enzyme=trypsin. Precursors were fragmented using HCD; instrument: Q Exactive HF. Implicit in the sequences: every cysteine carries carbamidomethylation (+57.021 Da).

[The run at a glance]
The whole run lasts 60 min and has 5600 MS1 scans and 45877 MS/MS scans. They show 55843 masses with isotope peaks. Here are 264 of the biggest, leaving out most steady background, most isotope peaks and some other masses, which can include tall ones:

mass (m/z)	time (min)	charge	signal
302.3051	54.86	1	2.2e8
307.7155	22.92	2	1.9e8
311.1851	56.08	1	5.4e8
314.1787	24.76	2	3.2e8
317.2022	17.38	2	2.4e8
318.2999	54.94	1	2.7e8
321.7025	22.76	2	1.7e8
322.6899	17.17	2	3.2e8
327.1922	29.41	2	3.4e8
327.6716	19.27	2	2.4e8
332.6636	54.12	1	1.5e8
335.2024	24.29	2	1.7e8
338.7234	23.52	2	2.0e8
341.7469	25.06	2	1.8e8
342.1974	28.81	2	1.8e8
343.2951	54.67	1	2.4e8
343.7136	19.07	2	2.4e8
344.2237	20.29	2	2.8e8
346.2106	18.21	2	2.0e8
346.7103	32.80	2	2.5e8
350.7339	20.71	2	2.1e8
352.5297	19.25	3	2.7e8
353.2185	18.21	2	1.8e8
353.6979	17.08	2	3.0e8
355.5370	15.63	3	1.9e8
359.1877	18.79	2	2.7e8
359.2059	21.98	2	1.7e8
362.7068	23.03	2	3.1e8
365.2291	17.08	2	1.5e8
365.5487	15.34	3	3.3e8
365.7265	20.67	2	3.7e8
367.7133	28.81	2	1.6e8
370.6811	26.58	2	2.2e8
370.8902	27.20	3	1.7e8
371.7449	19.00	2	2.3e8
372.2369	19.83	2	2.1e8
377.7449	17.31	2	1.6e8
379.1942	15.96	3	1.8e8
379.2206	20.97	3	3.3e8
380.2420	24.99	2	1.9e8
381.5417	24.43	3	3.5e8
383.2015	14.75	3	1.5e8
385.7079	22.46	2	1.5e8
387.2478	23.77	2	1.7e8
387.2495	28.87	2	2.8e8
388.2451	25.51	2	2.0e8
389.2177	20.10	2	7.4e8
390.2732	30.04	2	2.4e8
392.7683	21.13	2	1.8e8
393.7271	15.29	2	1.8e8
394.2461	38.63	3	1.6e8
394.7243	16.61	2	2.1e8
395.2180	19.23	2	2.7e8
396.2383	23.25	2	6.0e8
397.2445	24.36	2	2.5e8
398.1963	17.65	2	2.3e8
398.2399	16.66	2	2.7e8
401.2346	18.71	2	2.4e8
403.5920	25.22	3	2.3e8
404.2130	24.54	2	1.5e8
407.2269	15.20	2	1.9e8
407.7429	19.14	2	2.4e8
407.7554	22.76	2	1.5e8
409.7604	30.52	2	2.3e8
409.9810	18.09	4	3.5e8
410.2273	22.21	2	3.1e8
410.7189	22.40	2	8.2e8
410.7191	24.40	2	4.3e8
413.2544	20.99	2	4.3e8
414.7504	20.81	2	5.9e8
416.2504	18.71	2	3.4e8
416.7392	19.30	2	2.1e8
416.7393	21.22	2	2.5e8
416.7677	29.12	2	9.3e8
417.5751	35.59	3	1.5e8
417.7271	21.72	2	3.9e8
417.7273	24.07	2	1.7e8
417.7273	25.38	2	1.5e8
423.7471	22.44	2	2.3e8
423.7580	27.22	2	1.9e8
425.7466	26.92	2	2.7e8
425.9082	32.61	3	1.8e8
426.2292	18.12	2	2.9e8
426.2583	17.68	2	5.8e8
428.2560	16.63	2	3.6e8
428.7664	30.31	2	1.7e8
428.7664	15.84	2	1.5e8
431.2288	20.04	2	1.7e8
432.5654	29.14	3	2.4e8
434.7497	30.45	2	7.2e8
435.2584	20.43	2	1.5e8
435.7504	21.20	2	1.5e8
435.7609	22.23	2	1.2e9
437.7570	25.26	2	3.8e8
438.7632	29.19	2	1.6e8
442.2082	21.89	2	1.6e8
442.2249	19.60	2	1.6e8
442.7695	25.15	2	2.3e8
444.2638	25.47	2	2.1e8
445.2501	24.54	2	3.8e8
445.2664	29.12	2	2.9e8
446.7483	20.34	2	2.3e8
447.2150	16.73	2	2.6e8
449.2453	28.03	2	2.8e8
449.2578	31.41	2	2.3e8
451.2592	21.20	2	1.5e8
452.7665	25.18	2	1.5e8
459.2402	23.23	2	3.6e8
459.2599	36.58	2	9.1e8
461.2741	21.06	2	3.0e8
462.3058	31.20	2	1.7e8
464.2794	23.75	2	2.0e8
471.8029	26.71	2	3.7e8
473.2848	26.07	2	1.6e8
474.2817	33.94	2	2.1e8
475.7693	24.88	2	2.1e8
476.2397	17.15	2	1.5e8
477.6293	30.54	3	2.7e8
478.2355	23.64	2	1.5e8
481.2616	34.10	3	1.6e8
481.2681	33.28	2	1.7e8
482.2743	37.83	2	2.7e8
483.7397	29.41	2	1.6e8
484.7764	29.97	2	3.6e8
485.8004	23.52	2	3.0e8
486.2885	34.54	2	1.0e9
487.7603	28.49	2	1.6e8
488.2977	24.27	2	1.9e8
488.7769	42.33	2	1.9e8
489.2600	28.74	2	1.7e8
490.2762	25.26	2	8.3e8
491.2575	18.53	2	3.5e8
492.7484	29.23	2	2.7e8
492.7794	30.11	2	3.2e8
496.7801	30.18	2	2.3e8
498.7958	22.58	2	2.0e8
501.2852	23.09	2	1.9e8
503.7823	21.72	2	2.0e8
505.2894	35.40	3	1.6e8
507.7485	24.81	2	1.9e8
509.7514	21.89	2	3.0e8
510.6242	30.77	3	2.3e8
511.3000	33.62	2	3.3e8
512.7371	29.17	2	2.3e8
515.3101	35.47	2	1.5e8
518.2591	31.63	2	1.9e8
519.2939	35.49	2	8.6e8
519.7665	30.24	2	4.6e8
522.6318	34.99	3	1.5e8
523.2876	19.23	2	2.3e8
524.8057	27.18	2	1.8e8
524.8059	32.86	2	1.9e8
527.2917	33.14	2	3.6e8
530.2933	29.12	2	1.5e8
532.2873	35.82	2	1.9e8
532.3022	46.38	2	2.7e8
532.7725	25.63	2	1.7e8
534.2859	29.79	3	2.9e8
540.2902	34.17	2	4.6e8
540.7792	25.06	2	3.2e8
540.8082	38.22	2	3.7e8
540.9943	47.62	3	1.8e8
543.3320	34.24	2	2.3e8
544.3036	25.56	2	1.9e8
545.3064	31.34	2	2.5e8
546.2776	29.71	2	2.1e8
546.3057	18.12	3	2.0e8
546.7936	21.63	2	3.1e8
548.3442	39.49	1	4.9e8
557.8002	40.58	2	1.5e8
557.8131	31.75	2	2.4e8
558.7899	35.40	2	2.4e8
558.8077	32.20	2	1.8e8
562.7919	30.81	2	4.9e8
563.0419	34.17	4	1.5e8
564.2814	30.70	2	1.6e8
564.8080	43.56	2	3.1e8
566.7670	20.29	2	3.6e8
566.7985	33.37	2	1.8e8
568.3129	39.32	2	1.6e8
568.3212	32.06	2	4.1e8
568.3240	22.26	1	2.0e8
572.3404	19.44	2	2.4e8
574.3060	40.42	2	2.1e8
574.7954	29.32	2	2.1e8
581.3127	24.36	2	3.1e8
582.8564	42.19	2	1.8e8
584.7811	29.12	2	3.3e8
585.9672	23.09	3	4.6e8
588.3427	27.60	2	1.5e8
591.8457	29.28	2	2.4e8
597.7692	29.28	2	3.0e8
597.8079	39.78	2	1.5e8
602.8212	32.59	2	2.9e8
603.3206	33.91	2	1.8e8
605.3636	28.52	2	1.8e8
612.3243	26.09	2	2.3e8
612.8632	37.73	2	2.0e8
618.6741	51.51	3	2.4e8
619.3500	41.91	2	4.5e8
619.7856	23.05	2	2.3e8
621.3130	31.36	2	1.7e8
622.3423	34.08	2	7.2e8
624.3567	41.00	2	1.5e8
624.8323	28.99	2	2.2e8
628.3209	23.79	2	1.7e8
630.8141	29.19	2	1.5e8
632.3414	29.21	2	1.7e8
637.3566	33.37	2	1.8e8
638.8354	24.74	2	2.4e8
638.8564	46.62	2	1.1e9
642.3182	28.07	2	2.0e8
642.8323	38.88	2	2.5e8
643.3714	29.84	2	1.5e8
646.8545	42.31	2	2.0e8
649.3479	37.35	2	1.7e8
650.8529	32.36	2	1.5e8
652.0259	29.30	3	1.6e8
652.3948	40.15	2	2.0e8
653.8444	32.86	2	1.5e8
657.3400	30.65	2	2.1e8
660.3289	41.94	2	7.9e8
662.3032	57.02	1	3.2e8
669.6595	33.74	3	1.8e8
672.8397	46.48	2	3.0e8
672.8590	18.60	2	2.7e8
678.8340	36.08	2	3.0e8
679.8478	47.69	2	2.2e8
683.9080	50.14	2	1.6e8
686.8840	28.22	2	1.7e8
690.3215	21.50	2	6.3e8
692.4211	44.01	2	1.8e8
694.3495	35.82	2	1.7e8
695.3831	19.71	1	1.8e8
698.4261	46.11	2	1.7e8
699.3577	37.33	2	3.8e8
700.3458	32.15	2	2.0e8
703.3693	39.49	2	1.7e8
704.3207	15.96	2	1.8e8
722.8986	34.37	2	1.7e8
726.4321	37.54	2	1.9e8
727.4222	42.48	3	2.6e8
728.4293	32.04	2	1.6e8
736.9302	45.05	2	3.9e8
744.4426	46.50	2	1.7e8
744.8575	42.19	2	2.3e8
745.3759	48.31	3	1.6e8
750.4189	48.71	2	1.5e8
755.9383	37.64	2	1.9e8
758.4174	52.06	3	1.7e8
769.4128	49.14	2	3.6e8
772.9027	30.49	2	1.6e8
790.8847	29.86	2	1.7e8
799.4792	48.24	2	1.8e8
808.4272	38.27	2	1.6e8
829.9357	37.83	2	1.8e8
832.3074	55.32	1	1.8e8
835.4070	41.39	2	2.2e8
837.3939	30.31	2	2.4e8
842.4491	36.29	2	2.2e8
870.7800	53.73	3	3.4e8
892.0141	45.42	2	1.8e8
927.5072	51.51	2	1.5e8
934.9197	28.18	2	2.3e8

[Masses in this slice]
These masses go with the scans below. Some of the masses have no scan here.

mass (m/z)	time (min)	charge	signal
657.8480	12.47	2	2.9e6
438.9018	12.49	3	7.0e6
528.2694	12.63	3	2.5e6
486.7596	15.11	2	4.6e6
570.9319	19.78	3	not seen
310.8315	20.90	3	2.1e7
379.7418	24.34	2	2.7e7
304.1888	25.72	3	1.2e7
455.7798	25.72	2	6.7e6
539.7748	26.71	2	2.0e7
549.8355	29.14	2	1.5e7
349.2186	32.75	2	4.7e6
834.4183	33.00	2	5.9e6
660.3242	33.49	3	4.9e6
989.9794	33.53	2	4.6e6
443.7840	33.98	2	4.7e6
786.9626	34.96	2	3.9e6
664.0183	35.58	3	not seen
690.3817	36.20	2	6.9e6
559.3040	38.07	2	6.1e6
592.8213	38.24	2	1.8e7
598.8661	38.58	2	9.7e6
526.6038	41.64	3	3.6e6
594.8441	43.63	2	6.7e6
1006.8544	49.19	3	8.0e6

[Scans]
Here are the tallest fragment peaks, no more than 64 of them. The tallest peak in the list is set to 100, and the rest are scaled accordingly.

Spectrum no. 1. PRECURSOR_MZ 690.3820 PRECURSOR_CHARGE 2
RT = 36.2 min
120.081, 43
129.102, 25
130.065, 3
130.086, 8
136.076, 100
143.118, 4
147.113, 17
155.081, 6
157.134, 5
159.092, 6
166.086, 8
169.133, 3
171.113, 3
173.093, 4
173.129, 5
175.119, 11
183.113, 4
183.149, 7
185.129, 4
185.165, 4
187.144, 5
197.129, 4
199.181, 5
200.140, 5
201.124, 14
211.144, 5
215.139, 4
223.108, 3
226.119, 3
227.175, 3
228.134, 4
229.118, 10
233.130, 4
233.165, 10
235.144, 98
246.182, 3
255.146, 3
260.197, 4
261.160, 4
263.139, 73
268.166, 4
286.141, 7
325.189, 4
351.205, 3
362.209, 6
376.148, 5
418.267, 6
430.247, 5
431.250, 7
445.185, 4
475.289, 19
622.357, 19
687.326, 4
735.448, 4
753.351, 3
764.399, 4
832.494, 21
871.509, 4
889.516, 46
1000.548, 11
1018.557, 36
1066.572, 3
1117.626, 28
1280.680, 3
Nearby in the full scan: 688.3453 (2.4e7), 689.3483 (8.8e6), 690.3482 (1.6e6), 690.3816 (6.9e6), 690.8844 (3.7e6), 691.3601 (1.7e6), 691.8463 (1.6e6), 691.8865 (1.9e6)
Fragment annotation: 147.113 = y1, 260.197 = y2, 418.267 = y4, 475.289 = y5, 622.357 = y6, 735.448 = y7, 832.494 = y8, 889.516 = y9, 1018.557 = y10, 1117.626 = y11, 1280.680 = y12, 263.139 = b2, 362.209 = b3, 129.102 = y1-H2O, 130.086 = y1-NH3, 871.509 = y9-H2O, 1000.548 = y10-H2O, 235.144 = a2, 155.081 = internal-GP, 183.149 = internal-PL-CO, 187.144 = internal-TL-CO, 197.129 = internal-TL-H2O, 201.124 = internal-VE-CO, 211.144 = internal-PL, 215.139 = internal-TL, 229.118 = internal-VE, 233.165 = internal-LF-CO, 261.160 = internal-LF, 268.166 = internal-GPL, 286.141 = internal-VEG, 120.081 = imm F, 136.076 = imm Y
Call: VYVEGPLFGGTLK [99%]

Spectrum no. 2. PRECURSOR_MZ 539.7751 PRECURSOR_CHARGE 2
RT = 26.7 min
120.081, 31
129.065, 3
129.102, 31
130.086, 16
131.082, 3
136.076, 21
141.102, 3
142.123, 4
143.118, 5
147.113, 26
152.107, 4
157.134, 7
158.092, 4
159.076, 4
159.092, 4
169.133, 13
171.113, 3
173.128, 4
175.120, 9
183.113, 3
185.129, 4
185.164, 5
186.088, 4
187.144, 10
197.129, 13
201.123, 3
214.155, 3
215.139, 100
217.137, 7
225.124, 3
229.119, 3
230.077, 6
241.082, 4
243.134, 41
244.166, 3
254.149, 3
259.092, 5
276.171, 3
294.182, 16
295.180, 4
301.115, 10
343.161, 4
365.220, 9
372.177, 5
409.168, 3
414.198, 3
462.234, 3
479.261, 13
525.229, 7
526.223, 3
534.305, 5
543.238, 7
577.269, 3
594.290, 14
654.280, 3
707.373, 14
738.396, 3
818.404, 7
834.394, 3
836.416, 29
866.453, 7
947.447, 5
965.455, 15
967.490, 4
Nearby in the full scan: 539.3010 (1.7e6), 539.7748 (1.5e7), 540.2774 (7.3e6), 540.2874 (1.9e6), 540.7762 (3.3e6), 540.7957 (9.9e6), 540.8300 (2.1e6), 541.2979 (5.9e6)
Fragment annotation: 147.113 = y1, 294.182 = y2, 365.220 = y3, 479.261 = y4, 594.290 = y5, 707.373 = y6, 836.416 = y7, 965.455 = y8, 243.134 = b2, 372.177 = b3, 129.102 = y1-H2O, 130.086 = y1-NH3, 276.171 = y2-H2O, 462.234 = y4-NH3, 818.404 = y7-H2O, 947.447 = y8-H2O, 225.124 = b2-H2O, 215.139 = a2, 158.092 = internal-NA-CO, 186.088 = internal-NA, 201.123 = internal-LD-CO, 229.119 = internal-LD, 230.077 = internal-DN, 241.082 = internal-EE-H2O, 259.092 = internal-EE, 301.115 = internal-DNA, 343.161 = internal-LDN, 414.198 = internal-LDNA, 120.081 = imm F
Call: LEELDNAFK [99%]

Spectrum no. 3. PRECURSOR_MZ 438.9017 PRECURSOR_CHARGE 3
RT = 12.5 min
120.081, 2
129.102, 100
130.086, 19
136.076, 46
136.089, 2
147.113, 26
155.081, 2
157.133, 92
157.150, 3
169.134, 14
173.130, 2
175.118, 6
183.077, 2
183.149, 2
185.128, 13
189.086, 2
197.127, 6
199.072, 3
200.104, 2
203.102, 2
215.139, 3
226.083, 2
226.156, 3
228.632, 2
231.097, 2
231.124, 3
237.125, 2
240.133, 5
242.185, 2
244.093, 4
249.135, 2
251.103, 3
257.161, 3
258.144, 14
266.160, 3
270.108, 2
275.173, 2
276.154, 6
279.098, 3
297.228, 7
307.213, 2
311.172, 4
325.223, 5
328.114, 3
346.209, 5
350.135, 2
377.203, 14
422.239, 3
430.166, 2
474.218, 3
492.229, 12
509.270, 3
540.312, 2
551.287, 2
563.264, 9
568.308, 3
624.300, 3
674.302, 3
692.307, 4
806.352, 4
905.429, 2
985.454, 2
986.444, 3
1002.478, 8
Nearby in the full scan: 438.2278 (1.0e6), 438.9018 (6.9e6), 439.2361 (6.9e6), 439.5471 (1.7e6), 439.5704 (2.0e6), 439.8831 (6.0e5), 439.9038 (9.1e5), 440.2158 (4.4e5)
Fragment annotation: 147.113 = y1, 276.154 = y2, 377.203 = y3, 492.229 = y4, 563.264 = y5, 692.307 = y6, 806.352 = y7, 905.429 = y8, 1002.478 = y9, 185.128 = b2, 129.102 = y1-H2O, 130.086 = y1-NH3, 258.144 = y2-H2O, 474.218 = y4-H2O, 674.302 = y6-H2O, 985.454 = y9-NH3, 197.127 = b4-NH3 2+, 157.133 = a2, 203.102 = internal-TE-CO, 226.083 = internal-NE-H2O, 226.156 = internal-KP, 231.097 = internal-TE, 242.185 = internal-IK, 244.093 = internal-NE, 311.172 = internal-PVN, 325.223 = internal-KPV
Call: AIKPVNEADTEK [99%]

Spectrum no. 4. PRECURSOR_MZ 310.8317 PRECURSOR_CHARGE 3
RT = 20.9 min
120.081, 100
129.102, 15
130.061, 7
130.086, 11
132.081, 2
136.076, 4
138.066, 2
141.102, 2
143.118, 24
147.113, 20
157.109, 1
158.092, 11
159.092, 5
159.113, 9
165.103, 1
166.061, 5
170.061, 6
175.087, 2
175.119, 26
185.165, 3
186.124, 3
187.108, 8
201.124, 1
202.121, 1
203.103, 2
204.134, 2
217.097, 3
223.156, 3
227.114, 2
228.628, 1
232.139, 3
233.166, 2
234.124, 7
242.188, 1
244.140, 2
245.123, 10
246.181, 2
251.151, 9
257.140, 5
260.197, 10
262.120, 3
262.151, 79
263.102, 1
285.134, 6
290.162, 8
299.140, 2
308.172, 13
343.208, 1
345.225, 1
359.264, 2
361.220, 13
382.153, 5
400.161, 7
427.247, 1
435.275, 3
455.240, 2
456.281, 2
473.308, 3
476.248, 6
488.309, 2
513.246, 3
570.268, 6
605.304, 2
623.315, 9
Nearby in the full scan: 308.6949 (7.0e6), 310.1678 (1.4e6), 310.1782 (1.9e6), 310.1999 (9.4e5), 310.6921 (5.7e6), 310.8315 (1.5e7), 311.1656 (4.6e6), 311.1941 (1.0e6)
Fragment annotation: 175.119 = y1, 262.151 = y2, 361.220 = y3, 476.248 = y4, 623.315 = y5, 308.172 = b3, 455.240 = b4, 570.268 = b5, 157.109 = y1-H2O, 158.092 = y1-NH3, 244.140 = y2-H2O, 245.123 = y2-NH3, 343.208 = y3-H2O, 605.304 = y5-H2O, 290.162 = b3-H2O, 143.118 = a2, 427.247 = a4, 159.113 = internal-VS-CO, 187.108 = internal-VS, 223.156 = internal-LH-CO, 251.151 = internal-LH, 257.140 = internal-HF-CO, 263.102 = internal-FD, 285.134 = internal-HF, 400.161 = internal-HFD, 513.246 = internal-LHFD, 120.081 = imm F
Call: GLHFDVSR [99%]

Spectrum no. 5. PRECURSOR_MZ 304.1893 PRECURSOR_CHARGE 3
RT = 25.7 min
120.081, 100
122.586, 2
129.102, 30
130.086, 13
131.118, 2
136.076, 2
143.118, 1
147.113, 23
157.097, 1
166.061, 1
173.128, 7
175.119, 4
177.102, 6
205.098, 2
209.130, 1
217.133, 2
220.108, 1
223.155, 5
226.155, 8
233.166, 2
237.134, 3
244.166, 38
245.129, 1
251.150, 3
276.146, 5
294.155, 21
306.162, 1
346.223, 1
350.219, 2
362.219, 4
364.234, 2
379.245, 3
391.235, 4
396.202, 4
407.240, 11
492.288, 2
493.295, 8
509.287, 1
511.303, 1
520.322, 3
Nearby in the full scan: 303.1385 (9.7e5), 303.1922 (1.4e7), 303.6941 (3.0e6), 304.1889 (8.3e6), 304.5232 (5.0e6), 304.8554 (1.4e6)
Fragment annotation: 147.113 = y1, 244.166 = y2, 122.586 = y2 2+, 391.235 = y3, 157.097 = b2, 294.155 = b3, 407.240 = b4, 520.322 = b5, 130.086 = y1-NH3, 226.155 = y2-H2O, 276.146 = b3-H2O, 129.102 = a2, 379.245 = a4, 217.133 = internal-FP-CO, 223.155 = internal-HI-CO, 237.134 = internal-VH, 245.129 = internal-FP, 251.150 = internal-HI, 350.219 = internal-VHI, 364.234 = internal-HIL, 511.303 = internal-HILF, 120.081 = imm F
Call: GVHILFPK [99%]

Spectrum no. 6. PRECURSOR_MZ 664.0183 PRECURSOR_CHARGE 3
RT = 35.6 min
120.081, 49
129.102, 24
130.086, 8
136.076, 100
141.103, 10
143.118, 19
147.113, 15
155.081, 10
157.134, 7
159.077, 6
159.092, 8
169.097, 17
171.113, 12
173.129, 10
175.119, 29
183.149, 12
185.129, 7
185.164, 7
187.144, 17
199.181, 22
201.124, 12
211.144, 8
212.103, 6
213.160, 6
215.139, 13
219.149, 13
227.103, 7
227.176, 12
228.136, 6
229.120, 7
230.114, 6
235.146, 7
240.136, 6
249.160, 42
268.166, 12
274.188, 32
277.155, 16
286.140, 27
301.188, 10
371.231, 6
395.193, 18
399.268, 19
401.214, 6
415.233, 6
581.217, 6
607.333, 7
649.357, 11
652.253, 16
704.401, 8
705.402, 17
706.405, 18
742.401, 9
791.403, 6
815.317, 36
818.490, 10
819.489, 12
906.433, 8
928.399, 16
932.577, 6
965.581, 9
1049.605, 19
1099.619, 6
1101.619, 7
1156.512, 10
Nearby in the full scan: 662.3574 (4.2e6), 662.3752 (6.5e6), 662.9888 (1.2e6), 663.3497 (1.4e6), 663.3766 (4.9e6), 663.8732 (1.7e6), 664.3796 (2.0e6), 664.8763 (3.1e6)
Fragment annotation: 175.119 = y1, 401.214 = y3, 791.403 = y6, 906.433 = y7, 742.401 = b6, 136.076 = imm Y, 159.092 = imm W
Call: RWQLGTIQVDYNLPER isolated at M+2 [60%]

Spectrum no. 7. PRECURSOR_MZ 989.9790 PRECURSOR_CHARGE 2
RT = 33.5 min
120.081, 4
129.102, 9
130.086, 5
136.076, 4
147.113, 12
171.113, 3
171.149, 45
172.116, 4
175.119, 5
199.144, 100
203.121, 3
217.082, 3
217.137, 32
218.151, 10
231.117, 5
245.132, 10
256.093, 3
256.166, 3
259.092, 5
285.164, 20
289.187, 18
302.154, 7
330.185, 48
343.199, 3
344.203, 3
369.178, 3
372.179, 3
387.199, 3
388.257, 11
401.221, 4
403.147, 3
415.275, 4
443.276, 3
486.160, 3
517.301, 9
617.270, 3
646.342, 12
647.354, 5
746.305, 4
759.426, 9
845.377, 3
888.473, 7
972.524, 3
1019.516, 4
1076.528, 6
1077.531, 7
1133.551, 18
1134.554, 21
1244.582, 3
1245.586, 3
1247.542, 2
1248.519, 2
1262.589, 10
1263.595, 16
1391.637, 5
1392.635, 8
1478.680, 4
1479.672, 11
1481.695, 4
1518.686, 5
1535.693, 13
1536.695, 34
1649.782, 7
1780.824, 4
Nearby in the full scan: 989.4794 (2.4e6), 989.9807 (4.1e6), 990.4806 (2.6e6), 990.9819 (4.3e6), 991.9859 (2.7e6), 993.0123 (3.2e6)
Fragment annotation: 147.113 = y1, 218.151 = y2, 289.187 = y3, 388.257 = y4, 517.301 = y5, 646.342 = y6, 759.426 = y7, 888.473 = y8, 1019.516 = y9, 1076.528 = y10, 1133.551 = y11, 1262.589 = y12, 1391.637 = y13, 1478.680 = y14, 1535.693 = y15, 199.144 = b2, 330.185 = b3, 443.276 = b4, 129.102 = y1-H2O, 130.086 = y1-NH3, 1244.582 = y12-H2O, 171.149 = a2, 415.275 = a4, 171.113 = internal-IG, 203.121 = internal-VM-CO, 217.082 = internal-SE, 217.137 = internal-MI-CO, 231.117 = internal-VM, 245.132 = internal-MI, 259.092 = internal-EE, 302.154 = internal-MIG, 344.203 = internal-VMI, 372.179 = internal-EIE, 401.221 = internal-VMIG, 403.147 = internal-GSEE, 1077.531 = y10 isotope, 1134.554 = y11 isotope, 1245.586 = y12-H2O isotope, 1263.595 = y12 isotope, 1392.635 = y13 isotope, 1479.672 = y14 isotope, 1536.695 = y15 isotope
Call: VVMIGSEEGGMEIEEVAAK isolated at M+1 [99%]

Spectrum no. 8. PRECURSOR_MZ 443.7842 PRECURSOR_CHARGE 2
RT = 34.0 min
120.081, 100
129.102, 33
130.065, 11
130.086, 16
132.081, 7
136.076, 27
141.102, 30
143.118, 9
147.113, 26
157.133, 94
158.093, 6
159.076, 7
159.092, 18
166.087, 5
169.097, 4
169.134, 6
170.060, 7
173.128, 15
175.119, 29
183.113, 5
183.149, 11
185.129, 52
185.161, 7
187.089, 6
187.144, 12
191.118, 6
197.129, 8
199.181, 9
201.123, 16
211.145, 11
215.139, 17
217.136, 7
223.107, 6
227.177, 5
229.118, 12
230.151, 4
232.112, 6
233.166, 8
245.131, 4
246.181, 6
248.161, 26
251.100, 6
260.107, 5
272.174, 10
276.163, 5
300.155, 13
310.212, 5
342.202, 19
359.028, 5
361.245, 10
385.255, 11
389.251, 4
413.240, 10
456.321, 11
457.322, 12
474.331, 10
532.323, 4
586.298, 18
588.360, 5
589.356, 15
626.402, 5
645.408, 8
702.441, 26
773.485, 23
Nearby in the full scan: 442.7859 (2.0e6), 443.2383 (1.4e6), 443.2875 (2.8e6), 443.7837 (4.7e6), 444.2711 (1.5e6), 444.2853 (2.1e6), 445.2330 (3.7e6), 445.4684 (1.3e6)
Fragment annotation: 147.113 = y1, 248.161 = y2, 361.245 = y3, 474.331 = y4, 589.356 = y5, 702.441 = y6, 773.485 = y7, 185.129 = b2, 413.240 = b4, 129.102 = y1-H2O, 130.086 = y1-NH3, 230.151 = y2-H2O, 456.321 = y4-H2O, 157.133 = a2, 300.155 = internal-ALD, 342.202 = internal-LDL
Call: LALDLLTK [98%]

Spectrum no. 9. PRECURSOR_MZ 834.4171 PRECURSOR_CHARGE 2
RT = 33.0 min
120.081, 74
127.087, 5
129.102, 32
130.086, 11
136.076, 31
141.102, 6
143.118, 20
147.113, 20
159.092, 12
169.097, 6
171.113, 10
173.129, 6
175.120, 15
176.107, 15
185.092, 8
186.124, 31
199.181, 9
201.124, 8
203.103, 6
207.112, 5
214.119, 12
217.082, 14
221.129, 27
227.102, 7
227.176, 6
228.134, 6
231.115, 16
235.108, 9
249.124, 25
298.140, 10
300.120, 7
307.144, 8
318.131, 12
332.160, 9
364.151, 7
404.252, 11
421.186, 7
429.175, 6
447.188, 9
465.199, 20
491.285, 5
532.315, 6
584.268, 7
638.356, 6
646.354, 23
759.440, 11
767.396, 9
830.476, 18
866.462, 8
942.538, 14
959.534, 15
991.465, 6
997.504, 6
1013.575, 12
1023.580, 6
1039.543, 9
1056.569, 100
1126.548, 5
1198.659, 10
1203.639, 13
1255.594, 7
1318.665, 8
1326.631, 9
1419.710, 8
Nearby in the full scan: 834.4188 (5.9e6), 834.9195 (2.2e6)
Fragment annotation: 147.113 = y1, 307.144 = y2, 421.186 = y3, 186.124 = b2, 129.102 = y1-H2O, 130.086 = y1-NH3, 169.097 = b2-NH3, 120.081 = imm F
Call: KGVCIDVEVFVNCK isolated at M+1 [60%]

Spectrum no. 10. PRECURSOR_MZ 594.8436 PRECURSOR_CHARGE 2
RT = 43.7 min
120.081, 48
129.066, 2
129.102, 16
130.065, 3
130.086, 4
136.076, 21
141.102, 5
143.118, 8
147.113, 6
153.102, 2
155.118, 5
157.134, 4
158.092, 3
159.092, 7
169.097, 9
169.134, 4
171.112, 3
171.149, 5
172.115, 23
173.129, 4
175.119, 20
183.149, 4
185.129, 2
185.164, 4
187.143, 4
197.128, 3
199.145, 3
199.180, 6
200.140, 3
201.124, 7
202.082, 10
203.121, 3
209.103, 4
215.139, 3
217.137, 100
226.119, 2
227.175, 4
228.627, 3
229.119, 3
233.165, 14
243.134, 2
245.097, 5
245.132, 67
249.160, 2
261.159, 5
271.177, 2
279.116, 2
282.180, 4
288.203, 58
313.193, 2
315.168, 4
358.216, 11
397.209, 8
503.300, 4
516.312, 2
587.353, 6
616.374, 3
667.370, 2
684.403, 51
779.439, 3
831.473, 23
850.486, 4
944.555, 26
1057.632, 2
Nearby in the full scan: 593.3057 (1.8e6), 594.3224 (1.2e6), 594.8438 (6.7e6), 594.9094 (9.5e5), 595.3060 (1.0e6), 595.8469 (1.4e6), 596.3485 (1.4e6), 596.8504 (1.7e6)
Fragment annotation: 175.119 = y1, 288.203 = y2, 516.312 = y4, 587.353 = y5, 684.403 = y6, 831.473 = y7, 944.555 = y8, 1057.632 = y9, 245.132 = b2, 358.216 = b3, 158.092 = y1-NH3, 271.177 = y2-NH3, 667.370 = y6-NH3, 217.137 = a2, 141.102 = internal-PA-CO, 157.134 = internal-AI-CO, 169.097 = internal-PA, 185.129 = internal-AI, 199.180 = internal-II-CO, 201.124 = internal-ID-CO, 227.175 = internal-II, 229.119 = internal-ID, 233.165 = internal-IF-CO, 261.159 = internal-IF, 282.180 = internal-PAI, 397.209 = internal-PAID, 120.081 = imm F
Call: MIIFPAIDIR [99%]

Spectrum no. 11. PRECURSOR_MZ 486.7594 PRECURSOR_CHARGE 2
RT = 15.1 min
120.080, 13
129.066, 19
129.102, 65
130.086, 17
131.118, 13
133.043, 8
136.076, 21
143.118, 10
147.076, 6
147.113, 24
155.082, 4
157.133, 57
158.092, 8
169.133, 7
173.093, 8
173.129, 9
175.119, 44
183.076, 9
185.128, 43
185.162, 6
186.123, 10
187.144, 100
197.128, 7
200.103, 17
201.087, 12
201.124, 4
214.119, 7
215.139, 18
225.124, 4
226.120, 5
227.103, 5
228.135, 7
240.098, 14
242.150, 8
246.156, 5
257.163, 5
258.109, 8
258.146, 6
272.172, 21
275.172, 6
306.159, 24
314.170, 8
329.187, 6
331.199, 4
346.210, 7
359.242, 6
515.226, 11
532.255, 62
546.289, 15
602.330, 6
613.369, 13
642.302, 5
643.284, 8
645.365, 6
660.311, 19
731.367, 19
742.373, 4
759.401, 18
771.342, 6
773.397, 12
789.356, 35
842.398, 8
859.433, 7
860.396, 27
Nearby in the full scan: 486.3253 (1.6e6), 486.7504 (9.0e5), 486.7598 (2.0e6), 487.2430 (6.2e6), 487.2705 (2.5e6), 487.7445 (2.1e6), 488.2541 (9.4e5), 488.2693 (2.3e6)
Fragment annotation: 175.119 = y1, 246.156 = y2, 359.242 = y3, 602.330 = y5, 731.367 = y6, 859.433 = y7, 242.150 = b2, 158.092 = y1-NH3, 842.398 = y7-NH3, 225.124 = b2-NH3
Call: IQEQDLAR [90%]
Probable second peptide in the scan: LAEQPEMR/2 at m/z 487.24, with 185.128 = b2, 306.159 = y2, 314.170 = b3, 532.255 = y4, 660.311 = y5, 789.356 = y6, 860.396 = y7

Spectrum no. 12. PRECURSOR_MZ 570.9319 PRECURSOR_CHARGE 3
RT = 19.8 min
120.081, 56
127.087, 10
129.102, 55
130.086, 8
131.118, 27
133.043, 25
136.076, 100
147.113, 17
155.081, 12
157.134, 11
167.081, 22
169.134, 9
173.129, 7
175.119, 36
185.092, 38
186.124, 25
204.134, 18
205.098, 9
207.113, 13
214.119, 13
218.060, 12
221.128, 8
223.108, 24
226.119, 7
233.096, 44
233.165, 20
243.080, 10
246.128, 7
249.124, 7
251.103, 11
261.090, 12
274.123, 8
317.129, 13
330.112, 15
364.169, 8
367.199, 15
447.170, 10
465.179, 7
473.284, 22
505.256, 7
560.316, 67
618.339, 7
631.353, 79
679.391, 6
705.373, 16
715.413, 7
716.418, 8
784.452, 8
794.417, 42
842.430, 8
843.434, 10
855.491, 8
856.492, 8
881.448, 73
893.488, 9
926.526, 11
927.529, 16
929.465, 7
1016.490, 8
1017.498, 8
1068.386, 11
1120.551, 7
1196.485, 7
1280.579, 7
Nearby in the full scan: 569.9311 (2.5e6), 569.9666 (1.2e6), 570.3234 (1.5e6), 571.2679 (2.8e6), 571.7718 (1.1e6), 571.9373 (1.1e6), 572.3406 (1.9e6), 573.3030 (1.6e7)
Fragment annotation: 147.113 = y1, 204.134 = y2, 364.169 = y3, 1068.386 = y8, 1196.485 = y9, 129.102 = y1-H2O, 130.086 = y1-NH3, 186.124 = y2-H2O, 233.165 = a2, 120.081 = imm F, 133.043 = imm C(cam), 136.076 = imm Y
Call: IFGPVKDYECHCGK isolated at M+1 [75%]

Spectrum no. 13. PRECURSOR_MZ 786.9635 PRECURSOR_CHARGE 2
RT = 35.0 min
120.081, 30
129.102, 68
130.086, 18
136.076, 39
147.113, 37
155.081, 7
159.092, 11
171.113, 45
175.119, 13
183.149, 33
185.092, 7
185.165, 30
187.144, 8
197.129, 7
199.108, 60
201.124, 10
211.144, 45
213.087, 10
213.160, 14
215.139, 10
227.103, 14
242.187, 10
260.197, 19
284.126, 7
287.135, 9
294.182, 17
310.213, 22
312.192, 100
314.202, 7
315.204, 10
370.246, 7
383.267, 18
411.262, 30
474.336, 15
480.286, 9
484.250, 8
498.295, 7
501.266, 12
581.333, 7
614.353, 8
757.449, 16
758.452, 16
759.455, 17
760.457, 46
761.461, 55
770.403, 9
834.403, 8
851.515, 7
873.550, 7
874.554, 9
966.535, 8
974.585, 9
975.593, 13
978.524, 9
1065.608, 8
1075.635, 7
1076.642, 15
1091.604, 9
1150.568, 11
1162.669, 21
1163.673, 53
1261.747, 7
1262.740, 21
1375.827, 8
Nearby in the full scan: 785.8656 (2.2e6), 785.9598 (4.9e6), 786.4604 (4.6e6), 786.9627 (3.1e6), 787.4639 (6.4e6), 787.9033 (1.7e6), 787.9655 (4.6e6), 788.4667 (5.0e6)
Fragment annotation: 147.113 = y1, 260.197 = y2, 474.336 = y4, 757.449 = y7, 199.108 = b2, 312.192 = b3, 411.262 = b4, 498.295 = b5, 129.102 = y1-H2O, 130.086 = y1-NH3, 242.187 = y2-H2O, 294.182 = b3-H2O, 480.286 = b5-H2O, 581.333 = b6-H2O, 171.113 = a2, 383.267 = a4, 284.126 = internal-PAD, 310.213 = internal-PLV, 758.452 = y7 isotope, 759.455 = y7 2nd isotope, 760.457 = y7 3rd isotope
Call: TPLVSTTIPADTLIK isolated at M+3 [99%]

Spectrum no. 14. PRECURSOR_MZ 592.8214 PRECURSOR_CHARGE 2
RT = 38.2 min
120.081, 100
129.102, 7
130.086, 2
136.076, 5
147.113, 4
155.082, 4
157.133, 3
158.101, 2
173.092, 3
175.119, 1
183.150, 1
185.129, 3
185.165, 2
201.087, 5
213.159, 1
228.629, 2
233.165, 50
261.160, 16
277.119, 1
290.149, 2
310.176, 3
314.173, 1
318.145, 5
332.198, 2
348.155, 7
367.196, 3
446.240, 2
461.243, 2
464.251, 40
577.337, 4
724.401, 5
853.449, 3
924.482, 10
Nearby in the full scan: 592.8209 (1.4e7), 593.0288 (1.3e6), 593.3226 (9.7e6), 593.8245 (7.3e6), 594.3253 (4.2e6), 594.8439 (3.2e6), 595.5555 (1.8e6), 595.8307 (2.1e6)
Fragment annotation: 147.113 = y1, 310.176 = y2, 367.196 = y3, 464.251 = y4, 577.337 = y5, 724.401 = y6, 853.449 = y7, 924.482 = y8, 261.160 = b2, 332.198 = b3, 461.243 = b4, 129.102 = y1-H2O, 130.086 = y1-NH3, 446.240 = y4-H2O, 233.165 = a2, 155.082 = internal-PG, 157.133 = internal-LA-CO, 173.092 = internal-AE-CO, 185.129 = internal-LA, 201.087 = internal-AE, 277.119 = internal-EF, 314.173 = internal-LAE, 318.145 = internal-PGY, 348.155 = internal-AEF, 120.081 = imm F, 136.076 = imm Y
Call: FLAEFLPGYK [99%]

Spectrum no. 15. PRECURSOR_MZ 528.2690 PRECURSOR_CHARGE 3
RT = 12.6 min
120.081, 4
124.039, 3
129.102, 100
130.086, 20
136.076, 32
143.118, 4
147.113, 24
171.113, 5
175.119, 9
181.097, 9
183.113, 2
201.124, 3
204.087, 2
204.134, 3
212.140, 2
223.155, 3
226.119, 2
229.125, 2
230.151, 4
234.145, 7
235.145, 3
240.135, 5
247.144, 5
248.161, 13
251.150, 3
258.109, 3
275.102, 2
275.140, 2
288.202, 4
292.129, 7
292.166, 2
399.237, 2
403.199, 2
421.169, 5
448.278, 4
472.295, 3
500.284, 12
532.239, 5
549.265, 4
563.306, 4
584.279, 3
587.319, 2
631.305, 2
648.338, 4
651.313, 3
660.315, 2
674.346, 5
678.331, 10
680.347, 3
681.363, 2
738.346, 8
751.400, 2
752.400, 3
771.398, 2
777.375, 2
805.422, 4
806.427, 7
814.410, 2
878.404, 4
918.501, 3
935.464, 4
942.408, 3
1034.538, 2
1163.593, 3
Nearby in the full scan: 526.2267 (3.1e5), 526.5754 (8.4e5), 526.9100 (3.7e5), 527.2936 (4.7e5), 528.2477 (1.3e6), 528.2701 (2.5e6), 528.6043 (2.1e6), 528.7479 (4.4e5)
Fragment annotation: no assignments
Call: unknown

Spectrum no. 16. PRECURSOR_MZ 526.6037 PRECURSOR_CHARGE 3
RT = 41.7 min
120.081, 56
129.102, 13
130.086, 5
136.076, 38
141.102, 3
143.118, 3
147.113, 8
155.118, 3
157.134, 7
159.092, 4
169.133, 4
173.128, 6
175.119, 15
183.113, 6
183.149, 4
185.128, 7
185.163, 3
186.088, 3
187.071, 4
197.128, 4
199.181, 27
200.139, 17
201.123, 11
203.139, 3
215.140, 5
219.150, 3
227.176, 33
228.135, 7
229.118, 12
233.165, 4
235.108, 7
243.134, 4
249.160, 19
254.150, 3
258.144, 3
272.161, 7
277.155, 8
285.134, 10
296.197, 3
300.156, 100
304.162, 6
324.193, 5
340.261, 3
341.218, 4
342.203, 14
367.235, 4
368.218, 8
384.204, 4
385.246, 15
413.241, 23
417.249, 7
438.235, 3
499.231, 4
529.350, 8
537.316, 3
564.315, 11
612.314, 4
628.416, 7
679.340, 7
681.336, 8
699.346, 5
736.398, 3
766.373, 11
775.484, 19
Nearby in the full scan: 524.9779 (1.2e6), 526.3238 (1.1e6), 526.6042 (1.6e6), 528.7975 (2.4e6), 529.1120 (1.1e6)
Fragment annotation: 175.119 = y1, 304.162 = y2, 417.249 = y3, 564.315 = y4, 679.340 = y5, 766.373 = y6, 285.134 = b2, 384.204 = b3, 499.231 = b4, 612.314 = b5, 699.346 = b6, 681.336 = b6-H2O, 120.081 = imm F
Call: FHVDLSLSDFIER [99%]

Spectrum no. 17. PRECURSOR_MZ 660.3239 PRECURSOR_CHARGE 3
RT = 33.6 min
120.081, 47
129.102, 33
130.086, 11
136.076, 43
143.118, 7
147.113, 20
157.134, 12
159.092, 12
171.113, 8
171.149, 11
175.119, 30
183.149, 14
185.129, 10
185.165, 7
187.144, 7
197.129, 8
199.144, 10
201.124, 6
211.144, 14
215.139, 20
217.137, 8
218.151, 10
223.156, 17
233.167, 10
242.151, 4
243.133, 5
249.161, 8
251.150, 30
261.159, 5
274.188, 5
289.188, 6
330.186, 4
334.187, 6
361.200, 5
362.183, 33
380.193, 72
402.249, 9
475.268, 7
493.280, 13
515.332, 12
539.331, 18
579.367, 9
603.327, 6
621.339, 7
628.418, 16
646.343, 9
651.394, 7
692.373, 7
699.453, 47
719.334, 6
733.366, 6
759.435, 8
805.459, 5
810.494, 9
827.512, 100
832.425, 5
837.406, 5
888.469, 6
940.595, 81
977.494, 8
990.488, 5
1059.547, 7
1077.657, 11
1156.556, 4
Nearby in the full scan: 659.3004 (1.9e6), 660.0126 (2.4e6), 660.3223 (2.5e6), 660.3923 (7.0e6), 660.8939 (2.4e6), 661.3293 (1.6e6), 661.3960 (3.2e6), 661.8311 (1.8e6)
Fragment annotation: 147.113 = y1, 218.151 = y2, 289.188 = y3, 646.343 = y6, 888.469 = y8, 199.144 = b2, 330.186 = b3, 129.102 = y1-H2O, 130.086 = y1-NH3, 201.124 = y2-NH3, 171.149 = a2
Call: VVMIGSEEGGMEIEEVAAK isolated at M+1 [90%]

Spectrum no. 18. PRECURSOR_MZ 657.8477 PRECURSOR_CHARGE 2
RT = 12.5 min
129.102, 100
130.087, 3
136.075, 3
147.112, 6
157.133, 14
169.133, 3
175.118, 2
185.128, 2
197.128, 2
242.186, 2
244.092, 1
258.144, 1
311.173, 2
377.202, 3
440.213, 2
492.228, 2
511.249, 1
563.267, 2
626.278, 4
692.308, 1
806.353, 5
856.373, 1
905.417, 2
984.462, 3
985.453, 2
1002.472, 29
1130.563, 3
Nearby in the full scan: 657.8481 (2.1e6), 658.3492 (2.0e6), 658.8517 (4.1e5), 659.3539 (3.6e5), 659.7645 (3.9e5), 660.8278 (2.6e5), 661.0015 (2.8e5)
Same neutral mass as scan 3, in a different charge state and at about the same time. Recurring here: scan 3's y1, y3, y4, y5, y6, y7, y8 and y9.
Fragment annotation: 147.112 = y1, 377.202 = y3, 492.228 = y4, 563.267 = y5, 692.308 = y6, 806.353 = y7, 905.417 = y8, 1002.472 = y9, 1130.563 = y10, 185.128 = b2, 129.102 = y1-H2O, 130.087 = y1-NH3, 258.144 = y2-H2O, 984.462 = y9-H2O, 985.453 = y9-NH3, 157.133 = a2, 311.173 = internal-PVN, 440.213 = internal-PVNE, 511.249 = internal-PVNEA, 626.278 = internal-PVNEAD
Call: AIKPVNEADTEK [99%]

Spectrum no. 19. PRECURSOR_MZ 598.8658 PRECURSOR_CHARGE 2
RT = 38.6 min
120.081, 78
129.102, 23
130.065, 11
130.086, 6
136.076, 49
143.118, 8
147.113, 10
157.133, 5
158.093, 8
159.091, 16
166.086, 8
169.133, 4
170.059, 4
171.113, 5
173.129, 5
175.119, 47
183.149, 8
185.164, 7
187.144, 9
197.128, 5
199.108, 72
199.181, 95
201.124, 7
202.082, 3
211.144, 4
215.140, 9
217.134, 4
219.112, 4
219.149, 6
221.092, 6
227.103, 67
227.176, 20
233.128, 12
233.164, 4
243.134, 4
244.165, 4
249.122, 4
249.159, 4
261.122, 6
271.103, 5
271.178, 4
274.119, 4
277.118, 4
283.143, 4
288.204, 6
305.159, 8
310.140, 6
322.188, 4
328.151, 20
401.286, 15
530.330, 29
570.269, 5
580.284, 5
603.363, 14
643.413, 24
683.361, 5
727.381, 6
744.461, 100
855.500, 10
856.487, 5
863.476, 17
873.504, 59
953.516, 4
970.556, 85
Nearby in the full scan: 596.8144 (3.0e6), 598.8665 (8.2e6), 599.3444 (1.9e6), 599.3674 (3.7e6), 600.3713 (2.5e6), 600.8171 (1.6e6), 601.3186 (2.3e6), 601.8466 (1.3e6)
Fragment annotation: 175.119 = y1, 288.204 = y2, 401.286 = y3, 530.330 = y4, 643.413 = y5, 744.461 = y6, 873.504 = y7, 970.556 = y8, 227.176 = b2, 158.093 = y1-NH3, 271.178 = y2-NH3, 855.500 = y7-H2O, 199.181 = a2, 183.149 = internal-LP-CO, 187.144 = internal-TI-CO, 197.128 = internal-TI-H2O, 199.108 = internal-PE-CO, 211.144 = internal-LP, 215.140 = internal-TI, 227.103 = internal-PE, 243.134 = internal-IE, 310.140 = internal-PET-H2O, 328.151 = internal-PET, 683.361 = internal-PETIEL
Call: LLPETIELLR [99%]

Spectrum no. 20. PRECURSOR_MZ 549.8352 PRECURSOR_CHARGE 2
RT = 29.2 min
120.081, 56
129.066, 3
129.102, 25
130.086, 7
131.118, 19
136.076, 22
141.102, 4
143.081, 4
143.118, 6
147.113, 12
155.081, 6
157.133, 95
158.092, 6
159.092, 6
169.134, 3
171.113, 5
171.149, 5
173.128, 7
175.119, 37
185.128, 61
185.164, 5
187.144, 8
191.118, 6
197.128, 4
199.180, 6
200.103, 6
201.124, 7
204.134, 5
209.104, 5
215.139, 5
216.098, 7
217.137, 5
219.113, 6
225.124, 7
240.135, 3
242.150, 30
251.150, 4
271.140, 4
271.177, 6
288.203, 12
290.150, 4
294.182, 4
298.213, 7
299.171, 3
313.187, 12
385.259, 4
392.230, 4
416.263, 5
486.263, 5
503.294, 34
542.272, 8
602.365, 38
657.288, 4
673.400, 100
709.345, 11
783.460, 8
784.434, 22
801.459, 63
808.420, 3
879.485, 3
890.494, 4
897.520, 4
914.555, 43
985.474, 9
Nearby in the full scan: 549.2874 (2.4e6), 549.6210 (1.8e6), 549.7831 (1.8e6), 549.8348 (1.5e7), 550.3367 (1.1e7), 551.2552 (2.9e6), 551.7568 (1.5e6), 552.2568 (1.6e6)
Fragment annotation: 175.119 = y1, 288.203 = y2, 416.263 = y3, 503.294 = y4, 602.365 = y5, 673.400 = y6, 801.459 = y7, 185.128 = b2, 298.213 = b3, 158.092 = y1-NH3, 271.177 = y2-NH3, 486.263 = y4-NH3, 784.434 = y7-NH3, 392.230 = y7-H2O 2+, 897.520 = y8-NH3, 157.133 = a2, 143.118 = internal-AV-CO, 171.113 = internal-AV, 200.103 = internal-QA, 216.098 = internal-SQ, 242.150 = internal-LQ, 299.171 = internal-QAV, 313.187 = internal-LQA
Call: AILQAVSQIR [99%]

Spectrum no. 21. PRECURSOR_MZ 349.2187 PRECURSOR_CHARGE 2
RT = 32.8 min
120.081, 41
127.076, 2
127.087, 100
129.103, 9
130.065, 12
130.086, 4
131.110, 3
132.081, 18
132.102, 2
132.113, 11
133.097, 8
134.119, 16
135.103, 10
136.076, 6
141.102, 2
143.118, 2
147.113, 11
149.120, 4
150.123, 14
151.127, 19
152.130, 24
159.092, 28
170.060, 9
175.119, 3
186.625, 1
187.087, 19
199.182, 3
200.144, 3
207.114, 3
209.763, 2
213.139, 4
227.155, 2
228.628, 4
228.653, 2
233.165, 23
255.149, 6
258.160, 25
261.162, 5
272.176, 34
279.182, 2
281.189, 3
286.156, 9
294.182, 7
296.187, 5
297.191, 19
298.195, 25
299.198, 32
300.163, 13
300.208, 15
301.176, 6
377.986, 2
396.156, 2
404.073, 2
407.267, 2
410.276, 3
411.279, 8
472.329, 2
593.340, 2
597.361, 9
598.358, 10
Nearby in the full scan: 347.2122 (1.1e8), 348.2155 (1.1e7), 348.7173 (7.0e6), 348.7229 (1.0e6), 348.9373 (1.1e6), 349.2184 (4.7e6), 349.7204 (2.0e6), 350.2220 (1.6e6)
Fragment annotation: no assignments
Call: no reliable match

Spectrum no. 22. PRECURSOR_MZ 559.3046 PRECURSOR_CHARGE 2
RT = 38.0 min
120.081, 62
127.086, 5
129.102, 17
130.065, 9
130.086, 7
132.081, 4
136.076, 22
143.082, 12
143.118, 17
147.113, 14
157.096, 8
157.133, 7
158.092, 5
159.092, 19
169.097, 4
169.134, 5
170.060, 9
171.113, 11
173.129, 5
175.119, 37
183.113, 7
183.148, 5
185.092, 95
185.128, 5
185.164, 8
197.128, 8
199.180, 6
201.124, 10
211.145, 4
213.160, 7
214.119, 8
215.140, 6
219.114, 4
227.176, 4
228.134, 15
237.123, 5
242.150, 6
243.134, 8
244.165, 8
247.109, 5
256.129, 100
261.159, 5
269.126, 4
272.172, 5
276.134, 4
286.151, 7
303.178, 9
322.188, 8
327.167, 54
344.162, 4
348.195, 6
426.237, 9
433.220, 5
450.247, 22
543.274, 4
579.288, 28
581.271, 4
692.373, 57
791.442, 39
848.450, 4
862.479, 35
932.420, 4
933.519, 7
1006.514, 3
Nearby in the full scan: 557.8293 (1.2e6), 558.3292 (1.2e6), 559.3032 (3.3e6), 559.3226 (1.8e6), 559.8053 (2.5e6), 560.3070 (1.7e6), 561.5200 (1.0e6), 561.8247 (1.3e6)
Fragment annotation: 175.119 = y1, 303.178 = y2, 450.247 = y3, 579.288 = y4, 692.373 = y5, 791.442 = y6, 862.479 = y7, 933.519 = y8, 185.092 = b2, 256.129 = b3, 327.167 = b4, 426.237 = b5, 158.092 = y1-NH3, 286.151 = y2-NH3, 433.220 = y3-NH3, 157.096 = a2, 228.134 = a3, 143.082 = internal-AA, 143.118 = internal-AV-CO, 171.113 = internal-AV, 185.164 = internal-VL-CO, 213.160 = internal-VL, 214.119 = internal-AAA, 215.140 = internal-LE-CO, 242.150 = internal-AAV, 243.134 = internal-LE, 276.134 = internal-FQ, 120.081 = imm F
Call: (+42.01)-AAAAVLEFQR [99%]

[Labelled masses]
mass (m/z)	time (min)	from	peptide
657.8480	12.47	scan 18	AIKPVNEADTEK
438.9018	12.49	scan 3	AIKPVNEADTEK
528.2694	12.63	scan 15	unknown
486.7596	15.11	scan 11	IQEQDLAR
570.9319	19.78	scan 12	IFGPVKDYECHCGK isolated at M+1 (uncertain)
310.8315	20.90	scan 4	GLHFDVSR
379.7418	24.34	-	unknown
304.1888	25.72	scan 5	GVHILFPK
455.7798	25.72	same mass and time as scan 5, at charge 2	GVHILFPK
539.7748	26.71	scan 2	LEELDNAFK
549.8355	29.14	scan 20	AILQAVSQIR
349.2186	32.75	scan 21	unknown
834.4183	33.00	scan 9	KGVCIDVEVFVNCK isolated at M+1 (uncertain)
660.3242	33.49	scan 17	VVMIGSEEGGMEIEEVAAK isolated at M+1
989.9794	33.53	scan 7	VVMIGSEEGGMEIEEVAAK isolated at M+1
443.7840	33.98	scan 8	LALDLLTK
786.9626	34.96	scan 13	TPLVSTTIPADTLIK isolated at M+3
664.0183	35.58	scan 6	RWQLGTIQVDYNLPER isolated at M+2 (uncertain)
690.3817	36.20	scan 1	VYVEGPLFGGTLK
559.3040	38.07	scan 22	(+42.01)-AAAAVLEFQR
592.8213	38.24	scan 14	FLAEFLPGYK
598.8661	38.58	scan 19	LLPETIELLR
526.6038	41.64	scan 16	FHVDLSLSDFIER
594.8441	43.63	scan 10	MIIFPAIDIR
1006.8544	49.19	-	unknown